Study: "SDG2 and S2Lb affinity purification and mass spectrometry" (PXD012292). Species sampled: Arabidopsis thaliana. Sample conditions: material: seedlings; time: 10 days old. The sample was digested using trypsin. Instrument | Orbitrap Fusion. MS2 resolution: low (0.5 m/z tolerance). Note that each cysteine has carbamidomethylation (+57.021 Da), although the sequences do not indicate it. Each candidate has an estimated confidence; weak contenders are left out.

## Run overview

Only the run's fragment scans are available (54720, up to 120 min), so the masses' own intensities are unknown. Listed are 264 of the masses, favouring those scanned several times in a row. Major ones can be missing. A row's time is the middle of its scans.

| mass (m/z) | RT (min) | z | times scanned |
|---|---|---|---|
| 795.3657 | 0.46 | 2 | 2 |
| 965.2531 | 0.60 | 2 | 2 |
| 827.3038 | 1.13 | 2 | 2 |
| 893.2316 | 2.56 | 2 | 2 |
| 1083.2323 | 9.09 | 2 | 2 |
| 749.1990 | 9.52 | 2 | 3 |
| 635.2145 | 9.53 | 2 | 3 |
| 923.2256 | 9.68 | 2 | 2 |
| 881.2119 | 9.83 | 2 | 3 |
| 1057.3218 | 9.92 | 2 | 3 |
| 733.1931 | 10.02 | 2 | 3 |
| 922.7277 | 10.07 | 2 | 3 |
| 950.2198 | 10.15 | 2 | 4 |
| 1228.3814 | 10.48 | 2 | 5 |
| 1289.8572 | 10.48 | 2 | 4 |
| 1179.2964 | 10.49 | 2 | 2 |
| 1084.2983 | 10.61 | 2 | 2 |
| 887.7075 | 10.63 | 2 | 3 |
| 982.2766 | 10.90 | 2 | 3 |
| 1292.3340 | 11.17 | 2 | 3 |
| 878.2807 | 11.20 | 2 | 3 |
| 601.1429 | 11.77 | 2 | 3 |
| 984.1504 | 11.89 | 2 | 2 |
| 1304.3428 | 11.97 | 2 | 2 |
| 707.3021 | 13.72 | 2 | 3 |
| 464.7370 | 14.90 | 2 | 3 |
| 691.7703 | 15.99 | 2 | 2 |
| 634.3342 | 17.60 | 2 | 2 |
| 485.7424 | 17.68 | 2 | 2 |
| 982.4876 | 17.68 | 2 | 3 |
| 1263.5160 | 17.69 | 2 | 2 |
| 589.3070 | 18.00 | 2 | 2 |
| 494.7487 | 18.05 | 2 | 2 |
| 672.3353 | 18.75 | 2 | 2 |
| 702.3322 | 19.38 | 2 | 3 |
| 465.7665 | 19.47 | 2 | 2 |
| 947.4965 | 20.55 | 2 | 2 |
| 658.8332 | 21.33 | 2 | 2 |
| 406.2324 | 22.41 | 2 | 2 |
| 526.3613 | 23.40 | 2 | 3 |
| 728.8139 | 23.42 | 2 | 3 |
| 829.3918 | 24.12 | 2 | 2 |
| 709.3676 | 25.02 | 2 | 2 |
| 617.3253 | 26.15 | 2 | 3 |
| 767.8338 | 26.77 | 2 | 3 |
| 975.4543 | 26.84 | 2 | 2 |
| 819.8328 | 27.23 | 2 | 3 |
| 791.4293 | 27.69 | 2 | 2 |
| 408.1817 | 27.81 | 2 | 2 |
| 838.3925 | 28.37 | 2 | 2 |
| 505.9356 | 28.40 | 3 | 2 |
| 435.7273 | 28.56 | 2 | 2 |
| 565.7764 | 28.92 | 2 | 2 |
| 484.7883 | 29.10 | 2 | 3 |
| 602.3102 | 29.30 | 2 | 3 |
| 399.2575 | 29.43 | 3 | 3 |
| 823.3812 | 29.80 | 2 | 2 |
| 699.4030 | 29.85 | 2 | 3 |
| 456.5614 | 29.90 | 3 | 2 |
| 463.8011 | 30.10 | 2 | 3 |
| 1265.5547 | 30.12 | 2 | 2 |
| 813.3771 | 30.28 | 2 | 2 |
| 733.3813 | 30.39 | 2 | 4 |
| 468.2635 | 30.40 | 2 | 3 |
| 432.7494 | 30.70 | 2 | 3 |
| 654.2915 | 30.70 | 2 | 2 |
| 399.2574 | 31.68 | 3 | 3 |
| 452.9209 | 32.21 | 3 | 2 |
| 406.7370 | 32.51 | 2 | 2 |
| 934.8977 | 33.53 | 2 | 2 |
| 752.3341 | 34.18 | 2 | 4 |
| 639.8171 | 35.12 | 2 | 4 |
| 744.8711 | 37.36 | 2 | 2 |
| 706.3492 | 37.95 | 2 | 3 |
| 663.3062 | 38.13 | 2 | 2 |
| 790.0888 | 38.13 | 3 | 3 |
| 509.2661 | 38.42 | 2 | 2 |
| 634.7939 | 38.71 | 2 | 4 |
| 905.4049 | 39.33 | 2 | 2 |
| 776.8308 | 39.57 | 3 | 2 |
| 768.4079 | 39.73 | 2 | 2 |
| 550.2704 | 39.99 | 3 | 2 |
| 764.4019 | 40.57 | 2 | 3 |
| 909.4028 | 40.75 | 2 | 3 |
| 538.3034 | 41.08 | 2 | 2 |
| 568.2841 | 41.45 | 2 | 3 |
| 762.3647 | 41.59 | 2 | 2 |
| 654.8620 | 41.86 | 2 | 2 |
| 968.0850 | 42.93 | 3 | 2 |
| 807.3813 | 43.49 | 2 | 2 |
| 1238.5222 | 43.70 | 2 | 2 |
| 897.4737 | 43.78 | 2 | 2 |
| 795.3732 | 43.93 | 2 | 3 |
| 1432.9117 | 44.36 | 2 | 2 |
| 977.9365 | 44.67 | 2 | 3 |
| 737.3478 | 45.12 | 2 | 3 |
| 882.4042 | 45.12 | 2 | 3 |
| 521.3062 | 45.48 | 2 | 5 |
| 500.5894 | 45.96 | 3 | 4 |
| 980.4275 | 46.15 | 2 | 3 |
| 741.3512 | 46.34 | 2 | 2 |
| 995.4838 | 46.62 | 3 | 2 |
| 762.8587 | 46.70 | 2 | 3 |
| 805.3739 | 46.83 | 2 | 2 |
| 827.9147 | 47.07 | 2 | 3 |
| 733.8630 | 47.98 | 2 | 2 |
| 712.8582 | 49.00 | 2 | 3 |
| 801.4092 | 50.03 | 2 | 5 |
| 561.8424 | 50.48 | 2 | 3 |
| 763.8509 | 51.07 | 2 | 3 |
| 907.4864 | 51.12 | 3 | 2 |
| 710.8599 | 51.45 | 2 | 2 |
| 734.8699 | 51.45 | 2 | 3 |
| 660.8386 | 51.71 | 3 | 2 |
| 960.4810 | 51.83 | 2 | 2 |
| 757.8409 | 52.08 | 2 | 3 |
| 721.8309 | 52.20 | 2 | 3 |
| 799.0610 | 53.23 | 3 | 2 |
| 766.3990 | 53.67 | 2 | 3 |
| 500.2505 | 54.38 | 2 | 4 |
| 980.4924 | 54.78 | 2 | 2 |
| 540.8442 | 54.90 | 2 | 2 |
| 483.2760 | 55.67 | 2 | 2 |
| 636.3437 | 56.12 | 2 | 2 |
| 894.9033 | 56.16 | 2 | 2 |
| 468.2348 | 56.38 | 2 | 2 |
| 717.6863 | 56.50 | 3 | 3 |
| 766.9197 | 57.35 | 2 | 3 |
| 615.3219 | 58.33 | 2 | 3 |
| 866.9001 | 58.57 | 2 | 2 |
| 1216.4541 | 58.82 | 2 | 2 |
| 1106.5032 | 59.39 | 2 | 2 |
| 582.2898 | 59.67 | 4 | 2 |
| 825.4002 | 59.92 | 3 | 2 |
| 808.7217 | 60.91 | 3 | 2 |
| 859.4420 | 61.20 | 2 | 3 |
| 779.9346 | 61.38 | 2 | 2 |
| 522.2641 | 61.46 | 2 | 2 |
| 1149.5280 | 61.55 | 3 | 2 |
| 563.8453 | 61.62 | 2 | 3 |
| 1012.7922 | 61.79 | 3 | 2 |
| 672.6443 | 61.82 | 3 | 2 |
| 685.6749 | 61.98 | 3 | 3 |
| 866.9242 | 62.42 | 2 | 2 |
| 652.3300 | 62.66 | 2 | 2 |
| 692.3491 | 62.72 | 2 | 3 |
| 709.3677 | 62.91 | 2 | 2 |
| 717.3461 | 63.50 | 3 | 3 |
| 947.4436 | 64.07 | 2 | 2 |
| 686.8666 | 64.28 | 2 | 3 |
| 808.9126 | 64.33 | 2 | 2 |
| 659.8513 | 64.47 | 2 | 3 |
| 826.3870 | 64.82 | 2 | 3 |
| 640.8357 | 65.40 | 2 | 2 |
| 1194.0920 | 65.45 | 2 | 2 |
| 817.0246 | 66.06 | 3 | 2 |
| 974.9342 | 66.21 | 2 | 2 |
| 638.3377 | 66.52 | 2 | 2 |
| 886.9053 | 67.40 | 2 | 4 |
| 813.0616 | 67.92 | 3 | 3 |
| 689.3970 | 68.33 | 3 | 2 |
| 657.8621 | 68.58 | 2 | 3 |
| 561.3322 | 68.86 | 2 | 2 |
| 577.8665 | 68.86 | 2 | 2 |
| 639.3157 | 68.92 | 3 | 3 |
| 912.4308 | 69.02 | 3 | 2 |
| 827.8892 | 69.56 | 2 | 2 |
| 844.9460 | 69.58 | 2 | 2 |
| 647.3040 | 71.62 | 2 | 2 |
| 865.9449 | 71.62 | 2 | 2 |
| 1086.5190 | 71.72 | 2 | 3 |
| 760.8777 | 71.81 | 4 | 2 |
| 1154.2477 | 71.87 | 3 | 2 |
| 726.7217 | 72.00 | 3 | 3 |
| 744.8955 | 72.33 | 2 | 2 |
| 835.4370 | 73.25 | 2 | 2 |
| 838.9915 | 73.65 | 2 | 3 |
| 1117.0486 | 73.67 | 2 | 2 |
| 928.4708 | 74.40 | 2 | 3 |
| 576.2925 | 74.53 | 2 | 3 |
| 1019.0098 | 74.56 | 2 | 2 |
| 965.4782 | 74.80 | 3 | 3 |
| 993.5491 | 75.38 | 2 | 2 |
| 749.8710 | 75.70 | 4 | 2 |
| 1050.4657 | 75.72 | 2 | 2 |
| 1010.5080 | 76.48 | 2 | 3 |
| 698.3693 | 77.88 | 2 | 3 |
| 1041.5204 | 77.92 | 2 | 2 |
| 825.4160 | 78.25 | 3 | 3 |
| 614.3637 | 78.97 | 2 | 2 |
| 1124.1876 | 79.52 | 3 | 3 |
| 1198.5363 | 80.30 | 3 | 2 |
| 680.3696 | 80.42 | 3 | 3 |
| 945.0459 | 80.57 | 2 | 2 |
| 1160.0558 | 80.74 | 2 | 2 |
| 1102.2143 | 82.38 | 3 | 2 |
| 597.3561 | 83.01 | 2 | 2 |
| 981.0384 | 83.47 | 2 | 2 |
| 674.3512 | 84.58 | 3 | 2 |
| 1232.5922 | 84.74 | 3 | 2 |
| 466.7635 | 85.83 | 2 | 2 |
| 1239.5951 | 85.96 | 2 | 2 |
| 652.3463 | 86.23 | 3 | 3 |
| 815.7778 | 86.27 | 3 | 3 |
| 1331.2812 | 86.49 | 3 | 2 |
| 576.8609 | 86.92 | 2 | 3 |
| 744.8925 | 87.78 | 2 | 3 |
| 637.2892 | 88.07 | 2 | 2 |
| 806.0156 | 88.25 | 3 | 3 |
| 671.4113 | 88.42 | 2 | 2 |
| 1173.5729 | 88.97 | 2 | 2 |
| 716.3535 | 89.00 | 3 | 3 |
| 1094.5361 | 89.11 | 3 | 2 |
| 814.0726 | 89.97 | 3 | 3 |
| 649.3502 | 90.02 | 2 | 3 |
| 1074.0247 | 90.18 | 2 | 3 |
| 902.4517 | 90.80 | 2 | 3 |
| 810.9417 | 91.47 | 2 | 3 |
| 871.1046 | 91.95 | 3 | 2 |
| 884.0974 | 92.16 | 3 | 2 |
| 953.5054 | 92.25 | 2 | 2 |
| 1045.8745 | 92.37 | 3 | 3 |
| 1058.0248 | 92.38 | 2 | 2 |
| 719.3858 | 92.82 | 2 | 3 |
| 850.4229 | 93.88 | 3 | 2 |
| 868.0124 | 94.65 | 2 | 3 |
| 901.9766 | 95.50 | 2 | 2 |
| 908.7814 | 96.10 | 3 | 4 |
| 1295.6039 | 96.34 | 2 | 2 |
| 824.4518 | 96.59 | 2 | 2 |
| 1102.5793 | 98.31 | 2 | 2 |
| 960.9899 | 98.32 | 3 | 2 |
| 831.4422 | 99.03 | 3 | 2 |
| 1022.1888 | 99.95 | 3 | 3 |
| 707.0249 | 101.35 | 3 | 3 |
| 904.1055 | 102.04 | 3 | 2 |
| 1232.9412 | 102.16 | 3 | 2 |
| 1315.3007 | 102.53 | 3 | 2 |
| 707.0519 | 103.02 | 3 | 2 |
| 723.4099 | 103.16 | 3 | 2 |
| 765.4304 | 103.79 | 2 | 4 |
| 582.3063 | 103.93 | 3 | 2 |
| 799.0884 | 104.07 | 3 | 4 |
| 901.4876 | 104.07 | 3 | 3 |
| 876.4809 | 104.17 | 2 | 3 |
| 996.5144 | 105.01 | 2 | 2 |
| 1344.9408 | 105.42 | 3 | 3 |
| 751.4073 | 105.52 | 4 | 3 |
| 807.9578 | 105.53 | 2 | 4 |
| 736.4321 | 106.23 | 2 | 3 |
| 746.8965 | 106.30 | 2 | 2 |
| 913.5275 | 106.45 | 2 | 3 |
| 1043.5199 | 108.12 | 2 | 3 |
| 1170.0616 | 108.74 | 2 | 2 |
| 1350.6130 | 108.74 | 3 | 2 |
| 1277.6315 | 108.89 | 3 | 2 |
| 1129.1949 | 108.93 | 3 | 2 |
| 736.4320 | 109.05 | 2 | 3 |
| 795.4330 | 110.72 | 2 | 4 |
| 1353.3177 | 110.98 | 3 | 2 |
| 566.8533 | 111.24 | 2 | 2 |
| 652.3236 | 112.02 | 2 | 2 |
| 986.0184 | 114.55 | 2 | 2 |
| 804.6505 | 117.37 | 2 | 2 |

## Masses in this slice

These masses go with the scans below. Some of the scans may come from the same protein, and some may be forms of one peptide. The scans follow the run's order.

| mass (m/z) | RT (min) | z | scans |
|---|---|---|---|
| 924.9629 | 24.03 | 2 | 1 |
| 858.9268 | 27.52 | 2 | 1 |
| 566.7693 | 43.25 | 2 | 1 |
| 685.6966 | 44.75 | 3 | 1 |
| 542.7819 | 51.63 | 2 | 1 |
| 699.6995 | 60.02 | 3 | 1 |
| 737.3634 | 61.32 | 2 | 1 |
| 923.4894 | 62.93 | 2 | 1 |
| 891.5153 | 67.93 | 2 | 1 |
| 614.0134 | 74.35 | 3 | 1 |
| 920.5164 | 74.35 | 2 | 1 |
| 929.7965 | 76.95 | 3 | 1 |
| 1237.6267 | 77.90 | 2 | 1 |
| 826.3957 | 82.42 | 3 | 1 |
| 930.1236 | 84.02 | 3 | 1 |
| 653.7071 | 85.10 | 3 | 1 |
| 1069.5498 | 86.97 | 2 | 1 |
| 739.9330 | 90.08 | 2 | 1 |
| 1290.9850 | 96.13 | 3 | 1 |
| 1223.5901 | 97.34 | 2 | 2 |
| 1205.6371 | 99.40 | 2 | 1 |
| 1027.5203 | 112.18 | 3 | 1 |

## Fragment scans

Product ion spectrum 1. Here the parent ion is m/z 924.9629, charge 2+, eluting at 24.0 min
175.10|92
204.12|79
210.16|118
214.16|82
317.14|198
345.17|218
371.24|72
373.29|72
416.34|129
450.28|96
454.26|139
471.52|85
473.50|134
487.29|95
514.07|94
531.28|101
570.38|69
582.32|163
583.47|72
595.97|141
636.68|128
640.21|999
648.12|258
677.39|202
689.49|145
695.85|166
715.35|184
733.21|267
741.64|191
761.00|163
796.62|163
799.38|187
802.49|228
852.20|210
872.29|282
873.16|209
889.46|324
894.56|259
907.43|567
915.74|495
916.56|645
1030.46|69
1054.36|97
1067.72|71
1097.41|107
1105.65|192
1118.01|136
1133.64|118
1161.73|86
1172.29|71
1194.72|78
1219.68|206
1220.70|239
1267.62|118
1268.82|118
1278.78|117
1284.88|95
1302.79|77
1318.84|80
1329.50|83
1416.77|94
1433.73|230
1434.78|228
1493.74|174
Peak assignments:
915.74: parent-H2O²⁺
889.46: y(8)
1433.73: y(13)
802.49: y(15)²⁺
1434.78: y(13) 13C
345.17: y(3)
1219.68: y(11)
317.14: b(4)
1105.65: y(10)
689.49: y(6)
416.34: b(5)
531.28: b(6)
1318.84: y(12)
Top candidate: ASSAVDVNESVTSEKPTK (firm)

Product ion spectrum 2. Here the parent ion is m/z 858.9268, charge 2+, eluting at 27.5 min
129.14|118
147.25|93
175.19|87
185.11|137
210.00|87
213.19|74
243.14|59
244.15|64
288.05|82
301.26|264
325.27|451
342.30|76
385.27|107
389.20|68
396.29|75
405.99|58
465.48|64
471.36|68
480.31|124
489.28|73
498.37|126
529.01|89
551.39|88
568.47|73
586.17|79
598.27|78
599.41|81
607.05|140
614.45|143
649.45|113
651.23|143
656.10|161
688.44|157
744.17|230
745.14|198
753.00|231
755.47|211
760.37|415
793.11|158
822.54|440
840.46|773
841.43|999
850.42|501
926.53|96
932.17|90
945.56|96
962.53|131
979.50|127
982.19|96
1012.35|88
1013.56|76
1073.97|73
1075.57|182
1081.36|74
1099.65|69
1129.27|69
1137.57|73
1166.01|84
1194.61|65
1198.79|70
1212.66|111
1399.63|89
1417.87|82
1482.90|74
Peak assignments:
301.26: y(3)
753.00: y(13)²⁺
755.47: b(6)
1075.57: y(10)
688.44: y(12)²⁺ or y(7)-NH3
614.45: a(5)
607.05: y(11)²⁺
185.11: a(2)
962.53: y(9)
129.14: y(1)-H2O
1212.66: y(11)
945.56: y(9)-NH3
147.25: y(1)
1399.63: b(12)-NH3
1012.35: b(8)
342.30: b(3)
213.19: b(2)
489.28: y(5)
1099.65: b(9)
471.36: y(5)-H2O
1194.61: y(11)-H2O
Top candidate: IVEYHIQESETSPGK (firm)

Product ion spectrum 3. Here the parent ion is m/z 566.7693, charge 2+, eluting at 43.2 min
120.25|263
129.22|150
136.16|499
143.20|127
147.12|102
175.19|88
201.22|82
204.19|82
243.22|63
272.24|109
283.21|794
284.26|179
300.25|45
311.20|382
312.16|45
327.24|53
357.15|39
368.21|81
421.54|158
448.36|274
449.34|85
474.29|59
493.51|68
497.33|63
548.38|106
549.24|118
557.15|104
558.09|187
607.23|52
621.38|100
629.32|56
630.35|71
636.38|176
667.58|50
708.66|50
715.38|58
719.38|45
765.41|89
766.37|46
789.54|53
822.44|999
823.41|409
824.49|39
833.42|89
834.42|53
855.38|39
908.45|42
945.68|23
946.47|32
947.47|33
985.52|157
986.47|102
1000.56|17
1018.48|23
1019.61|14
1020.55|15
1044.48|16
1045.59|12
Peak assignments:
822.44: y(8)
283.21: a(2)
136.16: immonium Y
823.41: y(8) 13C
311.20: b(2)
448.36: y(4)
558.09: parent-H2O²⁺
636.38: y(6)
985.52: y(9)
129.22: y(1)-H2O
549.24: y(5)
147.12: y(1)
986.47: b(9)
765.41: y(7)
449.34: y(4) 13C
204.19: y(2)
368.21: b(3)
493.51: y(9)²⁺
497.33: b(4)
766.37: y(7) 13C
Top candidate: FYGESTPFGK (firm)

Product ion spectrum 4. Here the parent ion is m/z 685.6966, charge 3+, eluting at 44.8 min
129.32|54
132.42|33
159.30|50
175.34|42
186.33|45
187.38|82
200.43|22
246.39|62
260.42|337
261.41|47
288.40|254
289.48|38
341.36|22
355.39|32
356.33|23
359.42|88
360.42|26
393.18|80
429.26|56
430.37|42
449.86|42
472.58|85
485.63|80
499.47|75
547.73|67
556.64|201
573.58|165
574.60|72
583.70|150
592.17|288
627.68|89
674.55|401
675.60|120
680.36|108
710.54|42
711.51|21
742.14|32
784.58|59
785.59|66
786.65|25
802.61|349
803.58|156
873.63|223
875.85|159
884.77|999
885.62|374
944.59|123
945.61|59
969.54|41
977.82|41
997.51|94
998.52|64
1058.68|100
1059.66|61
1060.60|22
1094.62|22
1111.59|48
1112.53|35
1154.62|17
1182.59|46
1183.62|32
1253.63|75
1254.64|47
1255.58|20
Peak assignments:
884.77: y(17)²⁺
674.55: y(6)
802.61: y(7)
260.42: a(2)
592.17: b(11)²⁺
288.40: b(2)
873.63: y(8)
556.64: b(10)²⁺
573.58: y(5)
875.85: y(17)-H2O²⁺
803.58: y(7) 13C
944.59: y(9)
675.60: y(6) 13C
1058.68: y(10)
997.51: b(9)
627.68: b(12)²⁺ or y(12)-H2O²⁺
359.42: y(3)
472.58: y(4)
499.47: b(9)²⁺
1253.63: b(12)
574.60: y(5) 13C
785.59: y(7)-NH3
998.52: b(9) 13C
246.39: y(2)
1059.66: y(10) 13C
945.61: y(9) 13C
159.30: immonium W
1111.59: b(10)
1254.64: b(12) 13C
1182.59: b(11)
449.86: b(8)²⁺
175.34: y(1)
977.82: y(18)²⁺
1112.53: b(10) 13C
742.14: b(14)²⁺
1183.62: b(11) 13C
360.42: y(3) 13C
786.65: y(7)-NH3 13C
341.36: y(3)-H2O
1094.62: b(10)-NH3
Top candidate: TWGGRPENVNAAQTTLLAR (firm)

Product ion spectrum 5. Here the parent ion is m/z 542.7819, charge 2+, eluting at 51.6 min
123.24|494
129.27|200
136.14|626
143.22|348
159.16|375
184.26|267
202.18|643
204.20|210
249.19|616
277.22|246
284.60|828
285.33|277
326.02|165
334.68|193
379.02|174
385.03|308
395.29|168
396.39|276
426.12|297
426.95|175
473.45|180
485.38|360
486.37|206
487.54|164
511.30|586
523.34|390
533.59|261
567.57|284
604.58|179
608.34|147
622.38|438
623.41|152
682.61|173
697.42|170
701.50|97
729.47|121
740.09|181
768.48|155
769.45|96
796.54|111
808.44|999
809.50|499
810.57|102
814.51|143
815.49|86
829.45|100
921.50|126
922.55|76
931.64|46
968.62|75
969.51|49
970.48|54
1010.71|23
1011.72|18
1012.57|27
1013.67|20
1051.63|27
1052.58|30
Peak assignments:
808.44: y(6)
249.19: a(2)
809.50: y(6) 13C
622.38: y(5)
523.34: y(4)
159.16: immonium W
277.22: b(2)
395.29: y(3)
623.41: y(5) 13C
921.50: y(7)
729.47: b(6)-H2O
922.55: y(7) 13C
Top candidate: YLWVQGYR (firm)

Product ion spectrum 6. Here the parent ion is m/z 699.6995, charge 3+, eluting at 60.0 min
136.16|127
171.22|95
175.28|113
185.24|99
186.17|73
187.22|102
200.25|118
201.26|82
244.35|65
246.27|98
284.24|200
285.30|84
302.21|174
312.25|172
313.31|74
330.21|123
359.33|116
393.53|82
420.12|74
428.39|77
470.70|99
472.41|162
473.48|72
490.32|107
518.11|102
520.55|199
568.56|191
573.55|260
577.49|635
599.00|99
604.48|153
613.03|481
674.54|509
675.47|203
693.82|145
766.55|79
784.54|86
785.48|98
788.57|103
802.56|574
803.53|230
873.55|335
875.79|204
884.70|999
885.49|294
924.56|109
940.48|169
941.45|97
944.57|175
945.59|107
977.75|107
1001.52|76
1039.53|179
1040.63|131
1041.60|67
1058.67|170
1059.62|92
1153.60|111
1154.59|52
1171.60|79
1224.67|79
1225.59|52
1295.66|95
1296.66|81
Relative to scan 4, the neutral mass is about 42.01 Da heavier. Recurring here: that scan's y(5), y(6), y(7), y(8), y(9), y(10), y(17)²⁺ and y(18)²⁺. Moved by the same mass, divided by the ion's charge: scan 4's b(2) to 330.21, b(8)²⁺ to 470.70, b(9) to 1039.53, b(9)²⁺ to 520.55, b(10) to 1153.60.
Peak assignments:
884.70: y(17)²⁺
577.49: b(10)²⁺
802.56: y(7)
674.54: y(6)
613.03: b(11)²⁺
873.55: y(8)
573.55: y(5)
803.53: y(7) 13C
675.47: y(6) 13C
520.55: b(9)²⁺
568.56: b(10)-H2O²⁺
1039.53: b(9)
944.57: y(9)
302.21: a(2)
312.25: b(2)-H2O
1058.67: y(10)
940.48: b(8)
472.41: y(4)
693.82: parent-H2O³⁺
1040.63: b(9) 13C
330.21: b(2)
359.33: y(3)
175.28: y(1)
1153.60: b(10)
945.59: y(9) 13C
977.75: y(18)²⁺
470.70: b(8)²⁺
246.27: y(2)
785.48: y(7)-NH3
941.45: b(8) 13C
1295.66: b(12)
1059.62: y(10) 13C
784.54: y(7)-H2O
1296.66: b(12) 13C
1224.67: b(11)
1225.59: b(11) 13C
1154.59: b(10) 13C
Top candidate: [Acetyl]-TWGGRPENVNAAQTTLLAR (fair)

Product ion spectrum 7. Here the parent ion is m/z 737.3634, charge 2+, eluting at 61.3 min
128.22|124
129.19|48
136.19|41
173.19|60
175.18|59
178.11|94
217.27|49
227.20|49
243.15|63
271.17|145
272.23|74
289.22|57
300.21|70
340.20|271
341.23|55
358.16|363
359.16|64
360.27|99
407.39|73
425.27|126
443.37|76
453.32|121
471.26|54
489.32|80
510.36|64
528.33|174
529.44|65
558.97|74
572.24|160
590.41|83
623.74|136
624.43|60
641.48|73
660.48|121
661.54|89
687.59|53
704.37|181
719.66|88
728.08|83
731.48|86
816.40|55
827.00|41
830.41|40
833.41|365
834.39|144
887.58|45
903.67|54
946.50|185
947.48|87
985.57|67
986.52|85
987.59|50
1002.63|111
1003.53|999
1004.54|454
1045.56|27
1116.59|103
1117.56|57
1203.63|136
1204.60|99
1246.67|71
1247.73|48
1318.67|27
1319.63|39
Peak assignments:
1003.53: y(9)
1004.54: y(9) 13C
833.41: y(7)
358.16: b(3)
340.20: b(3)-H2O
946.50: y(8)
704.37: y(6)
528.33: b(5)
572.24: y(5)-H2O
271.17: b(2)
834.39: y(7) 13C
1203.63: y(11)
128.22: a(1)
453.32: b(4)-H2O
1116.59: y(10)
360.27: y(3)
1204.60: y(11) 13C
947.48: y(8) 13C
986.52: y(9)-NH3
590.41: y(5)
489.32: y(4)
443.37: a(4)
558.97: y(10)²⁺
641.48: b(6)
529.44: b(5) 13C
359.16: b(3) 13C
510.36: b(5)-H2O
243.15: a(2)
175.18: y(1)
289.22: y(2)
1117.56: y(10) 13C
816.40: y(7)-NH3
987.59: y(9)-NH3 13C
1318.67: y(12)
Top candidate: [Acetyl]-LDSIGLENTEANR (good)

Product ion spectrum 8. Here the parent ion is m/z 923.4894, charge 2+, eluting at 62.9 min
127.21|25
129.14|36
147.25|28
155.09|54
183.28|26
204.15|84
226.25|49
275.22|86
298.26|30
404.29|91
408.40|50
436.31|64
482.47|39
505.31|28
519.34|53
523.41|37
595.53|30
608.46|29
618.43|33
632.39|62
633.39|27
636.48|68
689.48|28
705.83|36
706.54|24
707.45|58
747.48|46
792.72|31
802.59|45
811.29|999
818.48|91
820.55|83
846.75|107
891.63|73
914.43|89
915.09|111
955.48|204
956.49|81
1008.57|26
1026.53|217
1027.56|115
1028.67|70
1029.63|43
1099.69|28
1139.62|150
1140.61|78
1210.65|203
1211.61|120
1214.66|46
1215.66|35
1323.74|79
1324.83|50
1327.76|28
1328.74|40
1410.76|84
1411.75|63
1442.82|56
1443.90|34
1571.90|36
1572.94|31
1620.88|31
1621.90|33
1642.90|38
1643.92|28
Peak assignments:
811.29: y(16)²⁺
1026.53: y(10)
955.48: y(9)
1210.65: y(12)
1139.62: y(11)
1211.61: y(12) 13C
1027.56: y(10) 13C
846.75: y(17)²⁺
818.48: y(8)
404.29: y(4)
914.43: parent-H2O²⁺
275.22: y(3)
204.15: y(2)
1410.76: y(14)
820.55: b(9)
956.49: y(9) 13C
1323.74: y(13)
1140.61: y(11) 13C
891.63: b(10)
1028.67: b(11)
636.48: b(7)
436.31: b(5)
1411.75: y(14) 13C
632.39: y(6)
707.45: b(8)
1442.82: b(15)
155.09: b(2)
519.34: y(5)
1324.83: y(13) 13C
408.40: a(5)
226.25: b(3)
1214.66: b(13)
747.48: y(7)
802.59: b(9)-H2O
1029.63: b(11) 13C
1642.90: b(17)
523.41: b(6)
705.83: y(14)²⁺
1571.90: b(16)
129.14: y(1)-H2O
1215.66: b(13) 13C
1443.90: b(15) 13C
618.43: b(7)-H2O
1621.90: y(16) 13C
1620.88: y(16)
1572.94: b(16) 13C
608.46: a(7)
1099.69: b(12)
147.25: y(1)
1327.76: b(14)
689.48: b(8)-H2O
505.31: b(6)-H2O
1643.92: b(17) 13C
633.39: y(6) 13C
1008.57: y(10)-H2O
127.21: a(2)
Top candidate: GPAPLSLALAHADIDEAGK (firm)

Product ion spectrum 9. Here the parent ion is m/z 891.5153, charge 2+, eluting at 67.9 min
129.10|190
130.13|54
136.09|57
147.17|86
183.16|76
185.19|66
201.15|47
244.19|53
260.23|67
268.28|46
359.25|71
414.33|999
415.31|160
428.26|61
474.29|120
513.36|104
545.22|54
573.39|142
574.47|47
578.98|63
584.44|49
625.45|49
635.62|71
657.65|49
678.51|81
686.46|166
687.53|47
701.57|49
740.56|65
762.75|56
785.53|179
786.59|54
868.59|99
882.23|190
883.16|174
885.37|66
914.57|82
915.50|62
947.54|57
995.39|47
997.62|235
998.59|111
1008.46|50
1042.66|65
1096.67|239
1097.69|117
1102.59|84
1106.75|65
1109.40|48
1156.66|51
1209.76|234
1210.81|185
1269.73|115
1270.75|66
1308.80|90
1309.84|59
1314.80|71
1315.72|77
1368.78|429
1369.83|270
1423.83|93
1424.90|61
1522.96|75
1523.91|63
Peak assignments:
414.33: y(4)
1368.78: b(12)
1369.83: b(12) 13C
1096.67: y(10)
997.62: y(9)
1209.76: y(11)
129.10: y(1)-H2O
1210.81: y(11) 13C
785.53: b(7)
686.46: b(6)
415.31: y(4) 13C
573.39: b(5)
474.29: b(4)
1097.69: y(10) 13C
1269.73: b(11)
998.59: y(9) 13C
513.36: y(5)
868.59: y(8)
1423.83: y(13)
1308.80: y(12)
147.17: y(1)
914.57: b(8)
359.25: b(3)
1270.75: b(11) 13C
740.56: y(7)
1042.66: b(9)
1424.90: y(13) 13C
1309.84: y(12) 13C
786.59: b(7) 13C
1156.66: b(10)
687.53: b(6) 13C
574.47: b(5) 13C
Top candidate: KMVDVLVEQNIVPGIK (firm)

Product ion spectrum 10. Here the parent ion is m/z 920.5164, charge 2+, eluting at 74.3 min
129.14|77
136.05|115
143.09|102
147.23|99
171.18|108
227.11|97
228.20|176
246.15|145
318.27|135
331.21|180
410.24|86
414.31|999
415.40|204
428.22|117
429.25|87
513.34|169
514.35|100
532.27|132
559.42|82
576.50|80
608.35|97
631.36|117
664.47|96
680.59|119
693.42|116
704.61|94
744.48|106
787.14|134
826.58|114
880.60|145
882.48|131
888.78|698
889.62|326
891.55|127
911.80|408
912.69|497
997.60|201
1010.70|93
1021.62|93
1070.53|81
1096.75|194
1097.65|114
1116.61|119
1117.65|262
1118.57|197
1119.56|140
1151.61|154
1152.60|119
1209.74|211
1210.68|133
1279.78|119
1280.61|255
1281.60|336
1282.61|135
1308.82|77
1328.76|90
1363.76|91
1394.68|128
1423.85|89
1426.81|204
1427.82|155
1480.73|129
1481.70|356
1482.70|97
Compared with scan 9, the neutral mass is about 58.00 Da heavier. Recurring here: scan 9's y(1), y(4), y(5), y(9), y(10), y(11), y(12) and y(13). Shifted by that mass: scan 9's b(4) to 532.27, b(5) to 631.36, b(6) to 744.48, b(12) to 1426.81.
Peak assignments:
414.31: y(4)
911.80: parent-H2O²⁺
1209.74: y(11)
415.40: y(4) 13C
1426.81: b(12)
997.60: y(9)
1096.75: y(10)
513.34: y(5)
1427.82: b(12) 13C
318.27: b(2)
1210.68: y(11) 13C
532.27: b(4)
631.36: b(5)
1097.65: y(10) 13C
826.58: b(7)-NH3 or y(15)-H2O²⁺
171.18: b(1)
744.48: b(6)
143.09: a(1)
147.23: y(1)
664.47: b(11)²⁺
1423.85: y(13)
129.14: y(1)-H2O
1308.82: y(12)
Top candidate: [Acetyl]-KM[Oxidation]VDVLVEQNIVPGIK (fair) / K[Acetyl]M[Oxidation]VDVLVEQNIVPGIK (speculative)

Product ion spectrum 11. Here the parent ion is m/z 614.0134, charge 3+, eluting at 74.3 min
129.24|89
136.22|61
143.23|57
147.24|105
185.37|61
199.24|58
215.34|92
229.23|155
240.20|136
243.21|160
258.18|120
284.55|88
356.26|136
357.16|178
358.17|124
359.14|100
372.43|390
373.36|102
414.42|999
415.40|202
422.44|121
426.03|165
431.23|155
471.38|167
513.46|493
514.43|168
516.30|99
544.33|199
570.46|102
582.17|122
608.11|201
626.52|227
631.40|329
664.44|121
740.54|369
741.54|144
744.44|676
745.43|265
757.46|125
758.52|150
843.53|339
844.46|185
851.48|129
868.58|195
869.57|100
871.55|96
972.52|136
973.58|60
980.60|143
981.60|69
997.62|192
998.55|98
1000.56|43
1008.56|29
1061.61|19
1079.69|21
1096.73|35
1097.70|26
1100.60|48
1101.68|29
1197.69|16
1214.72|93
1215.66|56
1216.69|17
Peak assignments: no assignments
Top candidate: no reliable match

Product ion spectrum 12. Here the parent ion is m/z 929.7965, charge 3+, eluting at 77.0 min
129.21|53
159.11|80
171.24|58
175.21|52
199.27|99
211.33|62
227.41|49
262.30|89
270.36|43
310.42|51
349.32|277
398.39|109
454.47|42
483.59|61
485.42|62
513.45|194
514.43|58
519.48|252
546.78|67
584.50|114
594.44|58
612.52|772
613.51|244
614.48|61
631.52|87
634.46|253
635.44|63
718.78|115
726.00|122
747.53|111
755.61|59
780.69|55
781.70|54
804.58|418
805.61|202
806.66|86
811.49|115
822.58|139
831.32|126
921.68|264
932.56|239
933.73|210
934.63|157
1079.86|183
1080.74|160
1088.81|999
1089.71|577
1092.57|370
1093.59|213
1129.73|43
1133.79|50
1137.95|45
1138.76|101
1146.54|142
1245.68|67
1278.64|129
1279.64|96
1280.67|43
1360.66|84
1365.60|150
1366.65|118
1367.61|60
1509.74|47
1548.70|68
Peak assignments:
1088.81: y(20)²⁺
612.52: b(6)
804.58: y(8)
1092.57: y(10)
349.32: y(3)
921.68: b(9)
634.46: y(6)
519.48: y(5)
613.51: b(6) 13C
932.56: y(9)
1093.59: y(10) 13C
513.45: b(5)
1079.86: y(20)-H2O²⁺
1365.60: y(12)
822.58: b(8)
1278.64: y(11)
1366.65: y(12) 13C
584.50: a(6)
747.53: y(7)
1279.64: y(11) 13C
262.30: y(2)
159.11: immonium W
546.78: y(10)²⁺
635.44: y(6) 13C
485.42: a(5)
755.61: b(15)²⁺
594.44: b(6)-H2O
514.43: b(5) 13C
175.21: y(1)
Top candidate: VDKGLVPLVGSNNESWCQGLDGLSSR (firm)

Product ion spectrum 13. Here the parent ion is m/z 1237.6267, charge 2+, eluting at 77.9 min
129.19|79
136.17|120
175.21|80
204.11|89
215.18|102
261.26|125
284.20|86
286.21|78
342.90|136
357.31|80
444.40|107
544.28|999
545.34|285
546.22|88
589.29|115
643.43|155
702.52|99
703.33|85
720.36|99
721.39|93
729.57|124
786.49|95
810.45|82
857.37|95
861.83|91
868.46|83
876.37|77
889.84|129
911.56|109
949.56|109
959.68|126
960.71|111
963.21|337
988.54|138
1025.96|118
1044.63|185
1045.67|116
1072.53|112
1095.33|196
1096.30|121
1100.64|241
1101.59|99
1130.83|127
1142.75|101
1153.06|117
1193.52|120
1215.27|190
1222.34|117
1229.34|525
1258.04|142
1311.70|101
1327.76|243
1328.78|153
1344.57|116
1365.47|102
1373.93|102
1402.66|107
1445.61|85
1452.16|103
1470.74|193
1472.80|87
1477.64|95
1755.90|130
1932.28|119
Peak assignments:
544.28: y(4)
963.21: y(17)²⁺
545.34: y(4) 13C
1095.33: y(19)²⁺
1470.74: y(12)
1044.63: y(18)²⁺
643.43: y(5)
1130.83: y(20)²⁺
959.68: y(8)
261.26: y(2)
136.17: immonium Y
589.29: b(6)-H2O
1072.53: y(9)
1402.66: b(13)
215.18: b(2)
702.52: b(7)-H2O
720.36: b(7)
129.19: y(1)-H2O
286.21: b(3)
Top candidate: TLATYGINAVCTHLGCVVPWNK (good)

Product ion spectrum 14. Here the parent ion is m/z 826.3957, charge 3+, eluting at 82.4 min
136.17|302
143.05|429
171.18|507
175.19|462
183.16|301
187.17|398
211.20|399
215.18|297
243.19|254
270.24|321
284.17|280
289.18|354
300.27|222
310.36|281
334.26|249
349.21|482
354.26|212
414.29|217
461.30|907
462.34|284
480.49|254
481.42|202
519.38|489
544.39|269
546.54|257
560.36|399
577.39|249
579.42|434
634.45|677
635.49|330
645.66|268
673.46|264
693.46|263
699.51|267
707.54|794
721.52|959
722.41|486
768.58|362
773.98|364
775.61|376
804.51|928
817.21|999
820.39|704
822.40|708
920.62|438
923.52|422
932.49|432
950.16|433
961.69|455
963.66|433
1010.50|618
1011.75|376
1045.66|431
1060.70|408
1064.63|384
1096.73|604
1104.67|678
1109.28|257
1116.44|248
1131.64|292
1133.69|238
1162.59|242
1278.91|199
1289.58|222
Relative to scan 12, this peptide measures about 310.20 Da lighter. Recurring here: scan 12's y(1), y(3), y(5), y(6), y(8) and y(9).
Peak assignments:
804.51: y(8)
1104.67: y(20)²⁺
634.45: y(6)
171.18: b(2)
519.38: y(5)
349.21: y(3)
175.19: y(1)
579.42: b(6)
950.16: y(17)²⁺
932.49: y(9)
635.49: y(6) 13C
270.24: b(3)
699.51: y(12)²⁺
693.46: b(13)²⁺
480.49: b(5)
Top candidate: GLVPLVGSNNESW[Dioxidation]CQGLDGLSSR (fair)

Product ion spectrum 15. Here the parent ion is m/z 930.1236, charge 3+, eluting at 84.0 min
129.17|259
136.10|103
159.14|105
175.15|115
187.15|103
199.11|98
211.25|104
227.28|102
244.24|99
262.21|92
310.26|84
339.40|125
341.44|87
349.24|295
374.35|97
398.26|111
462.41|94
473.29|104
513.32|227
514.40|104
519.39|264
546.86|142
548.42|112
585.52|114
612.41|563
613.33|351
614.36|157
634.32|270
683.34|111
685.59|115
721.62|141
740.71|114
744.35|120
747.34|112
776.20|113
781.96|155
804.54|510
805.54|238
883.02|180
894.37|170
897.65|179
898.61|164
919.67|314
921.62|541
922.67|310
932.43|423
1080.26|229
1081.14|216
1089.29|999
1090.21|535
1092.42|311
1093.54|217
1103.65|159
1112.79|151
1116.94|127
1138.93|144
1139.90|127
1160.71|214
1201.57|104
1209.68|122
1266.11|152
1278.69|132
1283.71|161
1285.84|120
Against scan 12, the neutral mass is about 0.98 Da heavier. The peaks in common include that scan's y(6), y(7), y(8), y(9), y(10), y(10)²⁺, y(11) and y(20)²⁺.
Peak assignments:
1089.29: y(20)²⁺
612.41: b(6)
921.62: b(9)
804.54: y(8)
932.43: y(9)
1092.42: y(10)
922.67: b(9) 13C
349.24: y(3)
634.32: y(6)
519.39: y(5)
513.32: b(5)
1093.54: y(10) 13C
546.86: y(10)²⁺
1278.69: y(11)
175.15: y(1)
747.34: y(7)
683.34: y(12)²⁺
159.14: immonium W
514.40: b(5) 13C
187.15: a(2)
374.35: y(7)²⁺
462.41: y(4)
262.21: y(2)
Top candidate: VDKGLVPLVGSN[Deamidated]NESWCQGLDGLSSR (tentative) / VDKGLVPLVGSNN[Deamidated]ESWCQGLDGLSSR (tentative)

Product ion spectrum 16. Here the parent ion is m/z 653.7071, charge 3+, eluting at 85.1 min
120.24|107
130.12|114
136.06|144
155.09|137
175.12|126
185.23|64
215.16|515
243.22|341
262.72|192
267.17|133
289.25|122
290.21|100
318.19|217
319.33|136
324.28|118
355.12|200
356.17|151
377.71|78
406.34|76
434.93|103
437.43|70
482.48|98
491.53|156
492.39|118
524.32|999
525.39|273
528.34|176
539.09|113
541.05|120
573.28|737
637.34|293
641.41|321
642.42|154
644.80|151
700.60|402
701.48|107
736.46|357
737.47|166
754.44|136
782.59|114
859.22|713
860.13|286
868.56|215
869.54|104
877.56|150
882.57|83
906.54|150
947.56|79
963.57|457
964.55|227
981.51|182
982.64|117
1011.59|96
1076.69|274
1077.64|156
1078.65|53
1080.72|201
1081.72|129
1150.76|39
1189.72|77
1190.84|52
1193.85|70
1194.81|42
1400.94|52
Peak assignments:
524.32: y(4)
573.28: y(16)³⁺
859.22: y(16)²⁺
215.16: a(2)
963.57: y(9)
700.60: y(13)²⁺
736.46: y(6)
243.22: b(2)
637.34: y(5)
1076.69: y(10)
525.39: y(4) 13C
964.55: y(9) 13C
262.72: y(4)²⁺
737.47: y(6) 13C
1077.64: y(10) 13C
906.54: y(8)
136.06: immonium Y
175.12: y(1)
541.05: y(15)³⁺
539.09: y(10)²⁺
290.21: y(2)
482.48: y(9)²⁺
1189.72: y(11)
1190.84: y(11) 13C
Top candidate: LEPGYPLIIGGIVIPHDR (firm)

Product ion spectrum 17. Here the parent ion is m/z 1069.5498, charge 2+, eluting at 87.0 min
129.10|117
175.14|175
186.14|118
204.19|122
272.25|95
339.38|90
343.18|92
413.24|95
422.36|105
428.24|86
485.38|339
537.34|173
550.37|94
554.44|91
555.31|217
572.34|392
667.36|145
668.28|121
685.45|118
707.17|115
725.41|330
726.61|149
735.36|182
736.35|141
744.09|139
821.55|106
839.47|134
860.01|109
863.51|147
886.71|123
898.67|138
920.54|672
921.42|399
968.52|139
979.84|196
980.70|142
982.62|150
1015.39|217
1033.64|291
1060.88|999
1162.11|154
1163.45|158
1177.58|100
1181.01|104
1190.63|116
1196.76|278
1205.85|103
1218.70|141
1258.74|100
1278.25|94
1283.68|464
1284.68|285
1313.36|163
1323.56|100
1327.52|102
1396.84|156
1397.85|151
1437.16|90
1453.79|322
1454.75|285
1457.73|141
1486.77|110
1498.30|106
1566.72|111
Peak assignments:
1060.88: parent-H2O²⁺
920.54: y(8)
1283.68: y(11)
921.42: y(8) 13C
572.34: y(5) or b(6)
485.38: y(4)
725.41: b(8)-NH3
1453.79: y(13)
1033.64: y(9)
1454.75: y(13) 13C
1284.68: y(11) 13C
1196.76: y(10)
555.31: b(6)-NH3 or y(5)-NH3
735.36: y(6)
175.14: y(1)
1396.84: y(12)
1397.85: y(12) 13C
863.51: y(7)
667.36: b(7)-H2O
1218.70: b(12)
186.14: b(2)
685.45: b(7)
1566.72: b(15) or y(14)
1258.74: b(13)-NH3
554.44: y(5)-H2O or b(6)-H2O
339.38: b(4)-NH3
Top candidate: QGGLTDLGLSYIGQYSPNVR (firm)

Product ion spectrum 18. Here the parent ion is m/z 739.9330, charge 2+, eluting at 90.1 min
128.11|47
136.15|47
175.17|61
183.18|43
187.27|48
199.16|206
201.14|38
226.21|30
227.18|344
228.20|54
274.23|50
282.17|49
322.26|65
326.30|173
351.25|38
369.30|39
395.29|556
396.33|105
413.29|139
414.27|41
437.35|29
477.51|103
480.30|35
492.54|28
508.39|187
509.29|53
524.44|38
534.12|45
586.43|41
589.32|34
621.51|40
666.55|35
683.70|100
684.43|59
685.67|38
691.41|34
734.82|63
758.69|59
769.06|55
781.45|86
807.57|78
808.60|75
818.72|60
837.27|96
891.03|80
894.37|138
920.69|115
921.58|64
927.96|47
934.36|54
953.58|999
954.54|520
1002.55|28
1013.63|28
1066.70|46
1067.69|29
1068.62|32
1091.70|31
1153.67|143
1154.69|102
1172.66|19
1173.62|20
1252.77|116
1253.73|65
Peak assignments:
953.58: y(10)
395.29: b(4)-H2O
954.54: y(10) 13C
227.18: b(2)
199.16: a(2)
508.39: b(5)-H2O
326.30: b(3)
1153.67: y(12)
413.29: b(4)
1252.77: y(13)
396.33: b(4)-H2O 13C
477.51: y(10)²⁺
1154.69: y(12) 13C
1253.73: y(13) 13C
128.11: b(1)
1066.70: y(11)
414.27: b(4) 13C
1067.69: y(11) 13C
Top candidate: [Delta:H(2)C(2)]-TVVSIPNGPSALAVK (good)

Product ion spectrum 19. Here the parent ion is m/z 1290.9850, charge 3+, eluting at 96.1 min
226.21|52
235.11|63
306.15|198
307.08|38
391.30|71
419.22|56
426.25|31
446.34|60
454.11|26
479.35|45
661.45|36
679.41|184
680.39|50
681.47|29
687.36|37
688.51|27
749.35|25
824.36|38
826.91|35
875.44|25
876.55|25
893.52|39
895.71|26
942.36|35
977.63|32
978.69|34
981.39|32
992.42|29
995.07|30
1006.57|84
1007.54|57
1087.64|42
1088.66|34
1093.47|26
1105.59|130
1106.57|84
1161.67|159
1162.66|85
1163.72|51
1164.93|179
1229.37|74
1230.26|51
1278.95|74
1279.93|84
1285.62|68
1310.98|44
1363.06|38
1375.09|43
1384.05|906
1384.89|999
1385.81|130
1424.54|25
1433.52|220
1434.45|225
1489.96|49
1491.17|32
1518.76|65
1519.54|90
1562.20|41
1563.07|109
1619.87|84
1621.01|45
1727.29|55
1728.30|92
Peak assignments:
1384.05: y(24)²⁺
1433.52: y(25)²⁺
306.15: b(3)
1164.93: y(20)²⁺
1105.59: b(11)
1106.57: b(11) 13C
1006.57: b(10)
1278.95: y(22)²⁺
1229.37: y(21)²⁺
391.30: a(4)
235.11: b(2)
446.34: y(4)
1007.54: b(10) 13C
419.22: b(4)
1489.96: y(26)²⁺
1087.64: b(11)-H2O
893.52: b(9)
824.36: y(14)²⁺
1088.66: b(11)-H2O 13C
981.39: y(8)
995.07: y(17)²⁺
875.44: b(9)-H2O
749.35: b(7)
Top candidate: YAAISQDSGLVPIVEPEILLDGEHDIDRTYDVAEK (good)

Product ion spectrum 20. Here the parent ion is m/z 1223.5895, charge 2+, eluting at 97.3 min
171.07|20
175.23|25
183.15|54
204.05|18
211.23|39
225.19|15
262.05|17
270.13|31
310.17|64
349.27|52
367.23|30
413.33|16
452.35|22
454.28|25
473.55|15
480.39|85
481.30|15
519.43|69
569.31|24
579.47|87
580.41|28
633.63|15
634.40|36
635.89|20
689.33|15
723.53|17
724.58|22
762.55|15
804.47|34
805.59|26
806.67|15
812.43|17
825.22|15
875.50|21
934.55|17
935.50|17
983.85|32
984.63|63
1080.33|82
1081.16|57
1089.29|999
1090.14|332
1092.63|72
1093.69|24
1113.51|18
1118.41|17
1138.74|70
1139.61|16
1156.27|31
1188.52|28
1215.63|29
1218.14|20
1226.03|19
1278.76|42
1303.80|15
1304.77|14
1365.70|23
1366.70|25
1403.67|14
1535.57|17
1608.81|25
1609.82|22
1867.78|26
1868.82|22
Compared with scan 12, the neutral mass is about 341.20 Da lighter. Shared peaks include that scan's y(1), y(5), y(6), y(8), y(10), y(11), y(12) and y(20)²⁺.
Peak assignments:
1089.29: y(20)²⁺
579.47: b(6)
480.39: b(5)
1080.33: y(20)-H2O²⁺
1092.63: y(10)
1138.74: y(21)²⁺
519.43: y(5)
1278.76: y(11)
634.40: y(6)
804.47: y(8)
270.13: b(3)
367.23: b(4)
580.41: b(6) 13C
1867.78: y(17)
175.23: y(1)
1093.69: y(10) 13C
1365.70: y(12)
452.35: a(5)
1868.82: y(17) 13C
171.07: b(2)
723.53: b(8)
934.55: b(10)-H2O
481.30: b(5) 13C
Top candidate: GLVPLVGSNN[Deamidated]ESWCQGLDGLSSR (tentative) / GLVPLVGSN[Deamidated]NESWCQGLDGLSSR (tentative)

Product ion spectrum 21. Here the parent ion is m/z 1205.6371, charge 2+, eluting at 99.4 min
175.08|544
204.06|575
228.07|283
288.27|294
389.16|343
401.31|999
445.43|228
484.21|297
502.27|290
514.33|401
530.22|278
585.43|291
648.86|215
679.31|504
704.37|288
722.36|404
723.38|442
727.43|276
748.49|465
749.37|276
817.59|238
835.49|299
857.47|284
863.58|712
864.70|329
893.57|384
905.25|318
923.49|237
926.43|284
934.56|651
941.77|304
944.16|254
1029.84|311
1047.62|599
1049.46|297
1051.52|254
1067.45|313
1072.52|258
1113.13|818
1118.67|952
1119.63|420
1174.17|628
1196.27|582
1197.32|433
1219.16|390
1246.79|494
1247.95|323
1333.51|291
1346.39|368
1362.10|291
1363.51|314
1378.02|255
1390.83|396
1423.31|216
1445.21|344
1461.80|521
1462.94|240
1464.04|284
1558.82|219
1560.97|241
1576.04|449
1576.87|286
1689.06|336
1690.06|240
Peak assignments:
401.31: y(3)
1118.67: y(10)
863.58: y(7)
934.56: y(8)
1047.62: y(9)
175.08: y(1)
1461.80: y(13)
1246.79: y(11)
748.49: y(6)
1576.04: y(14)
1119.63: y(10) 13C
722.36: b(7)
514.33: y(4)
389.16: b(4)
1689.06: y(15)
864.70: y(7) 13C
1247.95: y(11) 13C
835.49: b(8)
484.21: b(5)-H2O
288.27: y(2)
585.43: y(5)
502.27: b(5)
704.37: b(7)-H2O
1576.87: y(14) 13C
926.43: y(16)²⁺
749.37: y(6) 13C
1462.94: y(13) 13C
1690.06: y(15) 13C
1558.82: y(14)-NH3
Top candidate: SAETLGYLNSQQALADYAILIR (firm)

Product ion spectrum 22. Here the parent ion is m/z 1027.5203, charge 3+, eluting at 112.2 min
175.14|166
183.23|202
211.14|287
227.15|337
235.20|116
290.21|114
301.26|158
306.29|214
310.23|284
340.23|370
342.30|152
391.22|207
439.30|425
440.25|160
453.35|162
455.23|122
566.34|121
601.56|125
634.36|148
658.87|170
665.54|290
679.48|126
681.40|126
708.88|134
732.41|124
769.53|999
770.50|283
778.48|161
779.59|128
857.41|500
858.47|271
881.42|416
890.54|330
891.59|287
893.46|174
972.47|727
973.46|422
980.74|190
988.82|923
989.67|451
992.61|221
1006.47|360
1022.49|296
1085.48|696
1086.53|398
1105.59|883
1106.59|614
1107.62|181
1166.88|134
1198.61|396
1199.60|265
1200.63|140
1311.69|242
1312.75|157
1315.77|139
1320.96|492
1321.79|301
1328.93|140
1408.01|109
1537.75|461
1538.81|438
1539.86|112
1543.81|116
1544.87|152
Against scan 19, the neutral mass is about 790.39 Da lighter. Recurring here: scan 19's b(2), b(3), b(9), b(10) and b(11). Moved by the same mass, divided by the ion's charge: scan 19's y(20)²⁺ to 769.53 (y(13)²⁺ here), y(24)²⁺ to 988.82 (y(17)²⁺ here).
Peak assignments:
769.53: y(13)²⁺
988.82: y(17)²⁺
1105.59: b(11)
972.47: y(8)
1085.48: y(9)
1106.59: b(11) 13C
857.41: y(7)
1537.75: y(13)
1538.81: y(13) 13C
973.46: y(8) 13C
1086.53: y(9) 13C
1198.61: y(10)
1006.47: b(10)
858.47: y(7) 13C
1199.60: y(10) 13C
1311.69: y(11)
306.29: b(3)
893.46: b(9)
175.14: y(1)
778.48: y(21)³⁺
1312.75: y(11) 13C
634.36: b(6)
1315.77: b(13)
1166.88: y(21)²⁺
732.41: b(7)-NH3
1543.81: b(15)
235.20: b(2)
290.21: y(2)
Top candidate: YAAISQDSGLVPIVEPEILLDGEH[Oxidation]DIDR (fair)

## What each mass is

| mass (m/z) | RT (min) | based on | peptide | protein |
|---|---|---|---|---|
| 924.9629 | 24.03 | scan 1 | ASSAVDVNESVTSEKPTK | ISPF |
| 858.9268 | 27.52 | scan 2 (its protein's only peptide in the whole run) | IVEYHIQESETSPGK | MUK11.15 (rests on one peptide) |
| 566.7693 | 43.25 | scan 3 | FYGESTPFGK | Lysosomal Pro-X carboxypeptidase (A0A654EVN4) |
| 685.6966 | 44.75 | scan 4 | TWGGRPENVNAAQTTLLAR | FBA2 |
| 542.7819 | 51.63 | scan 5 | YLWVQGYR | COI1 |
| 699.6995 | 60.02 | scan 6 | [Acetyl]-TWGGRPENVNAAQTTLLAR (uncertain) | FBA2, if the peptide is right |
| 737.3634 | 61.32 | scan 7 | [Acetyl]-LDSIGLENTEANR | FBA2 |
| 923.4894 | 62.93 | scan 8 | GPAPLSLALAHADIDEAGK | petC |
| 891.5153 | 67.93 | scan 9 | KMVDVLVEQNIVPGIK | FBA2 (or a close relative) |
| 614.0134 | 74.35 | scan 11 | no label | - |
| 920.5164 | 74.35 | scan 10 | [Acetyl]-KM[Oxidation]VDVLVEQNIVPGIK (site uncertain) | FBA2 (or a close relative) |
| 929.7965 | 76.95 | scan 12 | VDKGLVPLVGSNNESWCQGLDGLSSR | FBA2 |
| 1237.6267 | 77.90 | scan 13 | TLATYGINAVCTHLGCVVPWNK | petC |
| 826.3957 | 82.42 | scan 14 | GLVPLVGSNNESW[Dioxidation]CQGLDGLSSR (uncertain) | FBA2, if the peptide is right |
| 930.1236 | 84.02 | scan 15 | VDKGLVPLVGSN[Deamidated]NESWCQGLDGLSSR (site uncertain) | FBA2 |
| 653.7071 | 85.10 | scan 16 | LEPGYPLIIGGIVIPHDR | ISPF |
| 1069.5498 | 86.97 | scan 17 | QGGLTDLGLSYIGQYSPNVR | COI1 |
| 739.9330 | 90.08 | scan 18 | [Delta:H(2)C(2)]-TVVSIPNGPSALAVK | FBA2 (or a close relative) |
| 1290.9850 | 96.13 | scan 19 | YAAISQDSGLVPIVEPEILLDGEHDIDRTYDVAEK | FBA2 |
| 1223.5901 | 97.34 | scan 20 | GLVPLVGSNN[Deamidated]ESWCQGLDGLSSR (site uncertain) | FBA2 |
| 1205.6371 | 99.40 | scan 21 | SAETLGYLNSQQALADYAILIR | Lysosomal Pro-X carboxypeptidase (A0A654EVN4) |
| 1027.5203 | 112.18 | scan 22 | YAAISQDSGLVPIVEPEILLDGEH[Oxidation]DIDR (uncertain) | FBA2, if the peptide is right |

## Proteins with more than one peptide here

- Scans 1 and 16: 2 peptides of 2-C-methyl-D-erythritol 2,4-cyclodiphosphate synthase, chloroplastic (ISPF, Q9CAK8). These scans cover residues 54-71 and 86-103 of its 231 residues.
- Scans 3 and 21: 2 peptides of Lysosomal Pro-X carboxypeptidase (At2g24280, A0A654EVN4). These scans cover residues 123-132 and 137-158 of its 494 residues.
- Scans 4, 7, 9, 10, 12, 15, 18, 19 and 20: 7 peptides of Fructose-bisphosphate aldolase 2, chloroplastic (FBA2, Q944G9). These scans cover residues 83-95, 131-172, 188-202, 211-245 and 348-366 of its 398 residues. 2 of the peptides could also come from a close relative. Scans 6, 14 and 22 may belong here too.
- Scans 5 and 17: 2 peptides of Coronatine-insensitive protein 1 (COI1, O04197). These scans cover residues 447-466 and 517-524 of its 592 residues.
- Scans 8 and 13: 2 peptides of Cytochrome b6-f complex iron-sulfur subunit, chloroplastic (petC, Q9ZR03). These scans cover residues 147-168 and 191-209 of its 229 residues.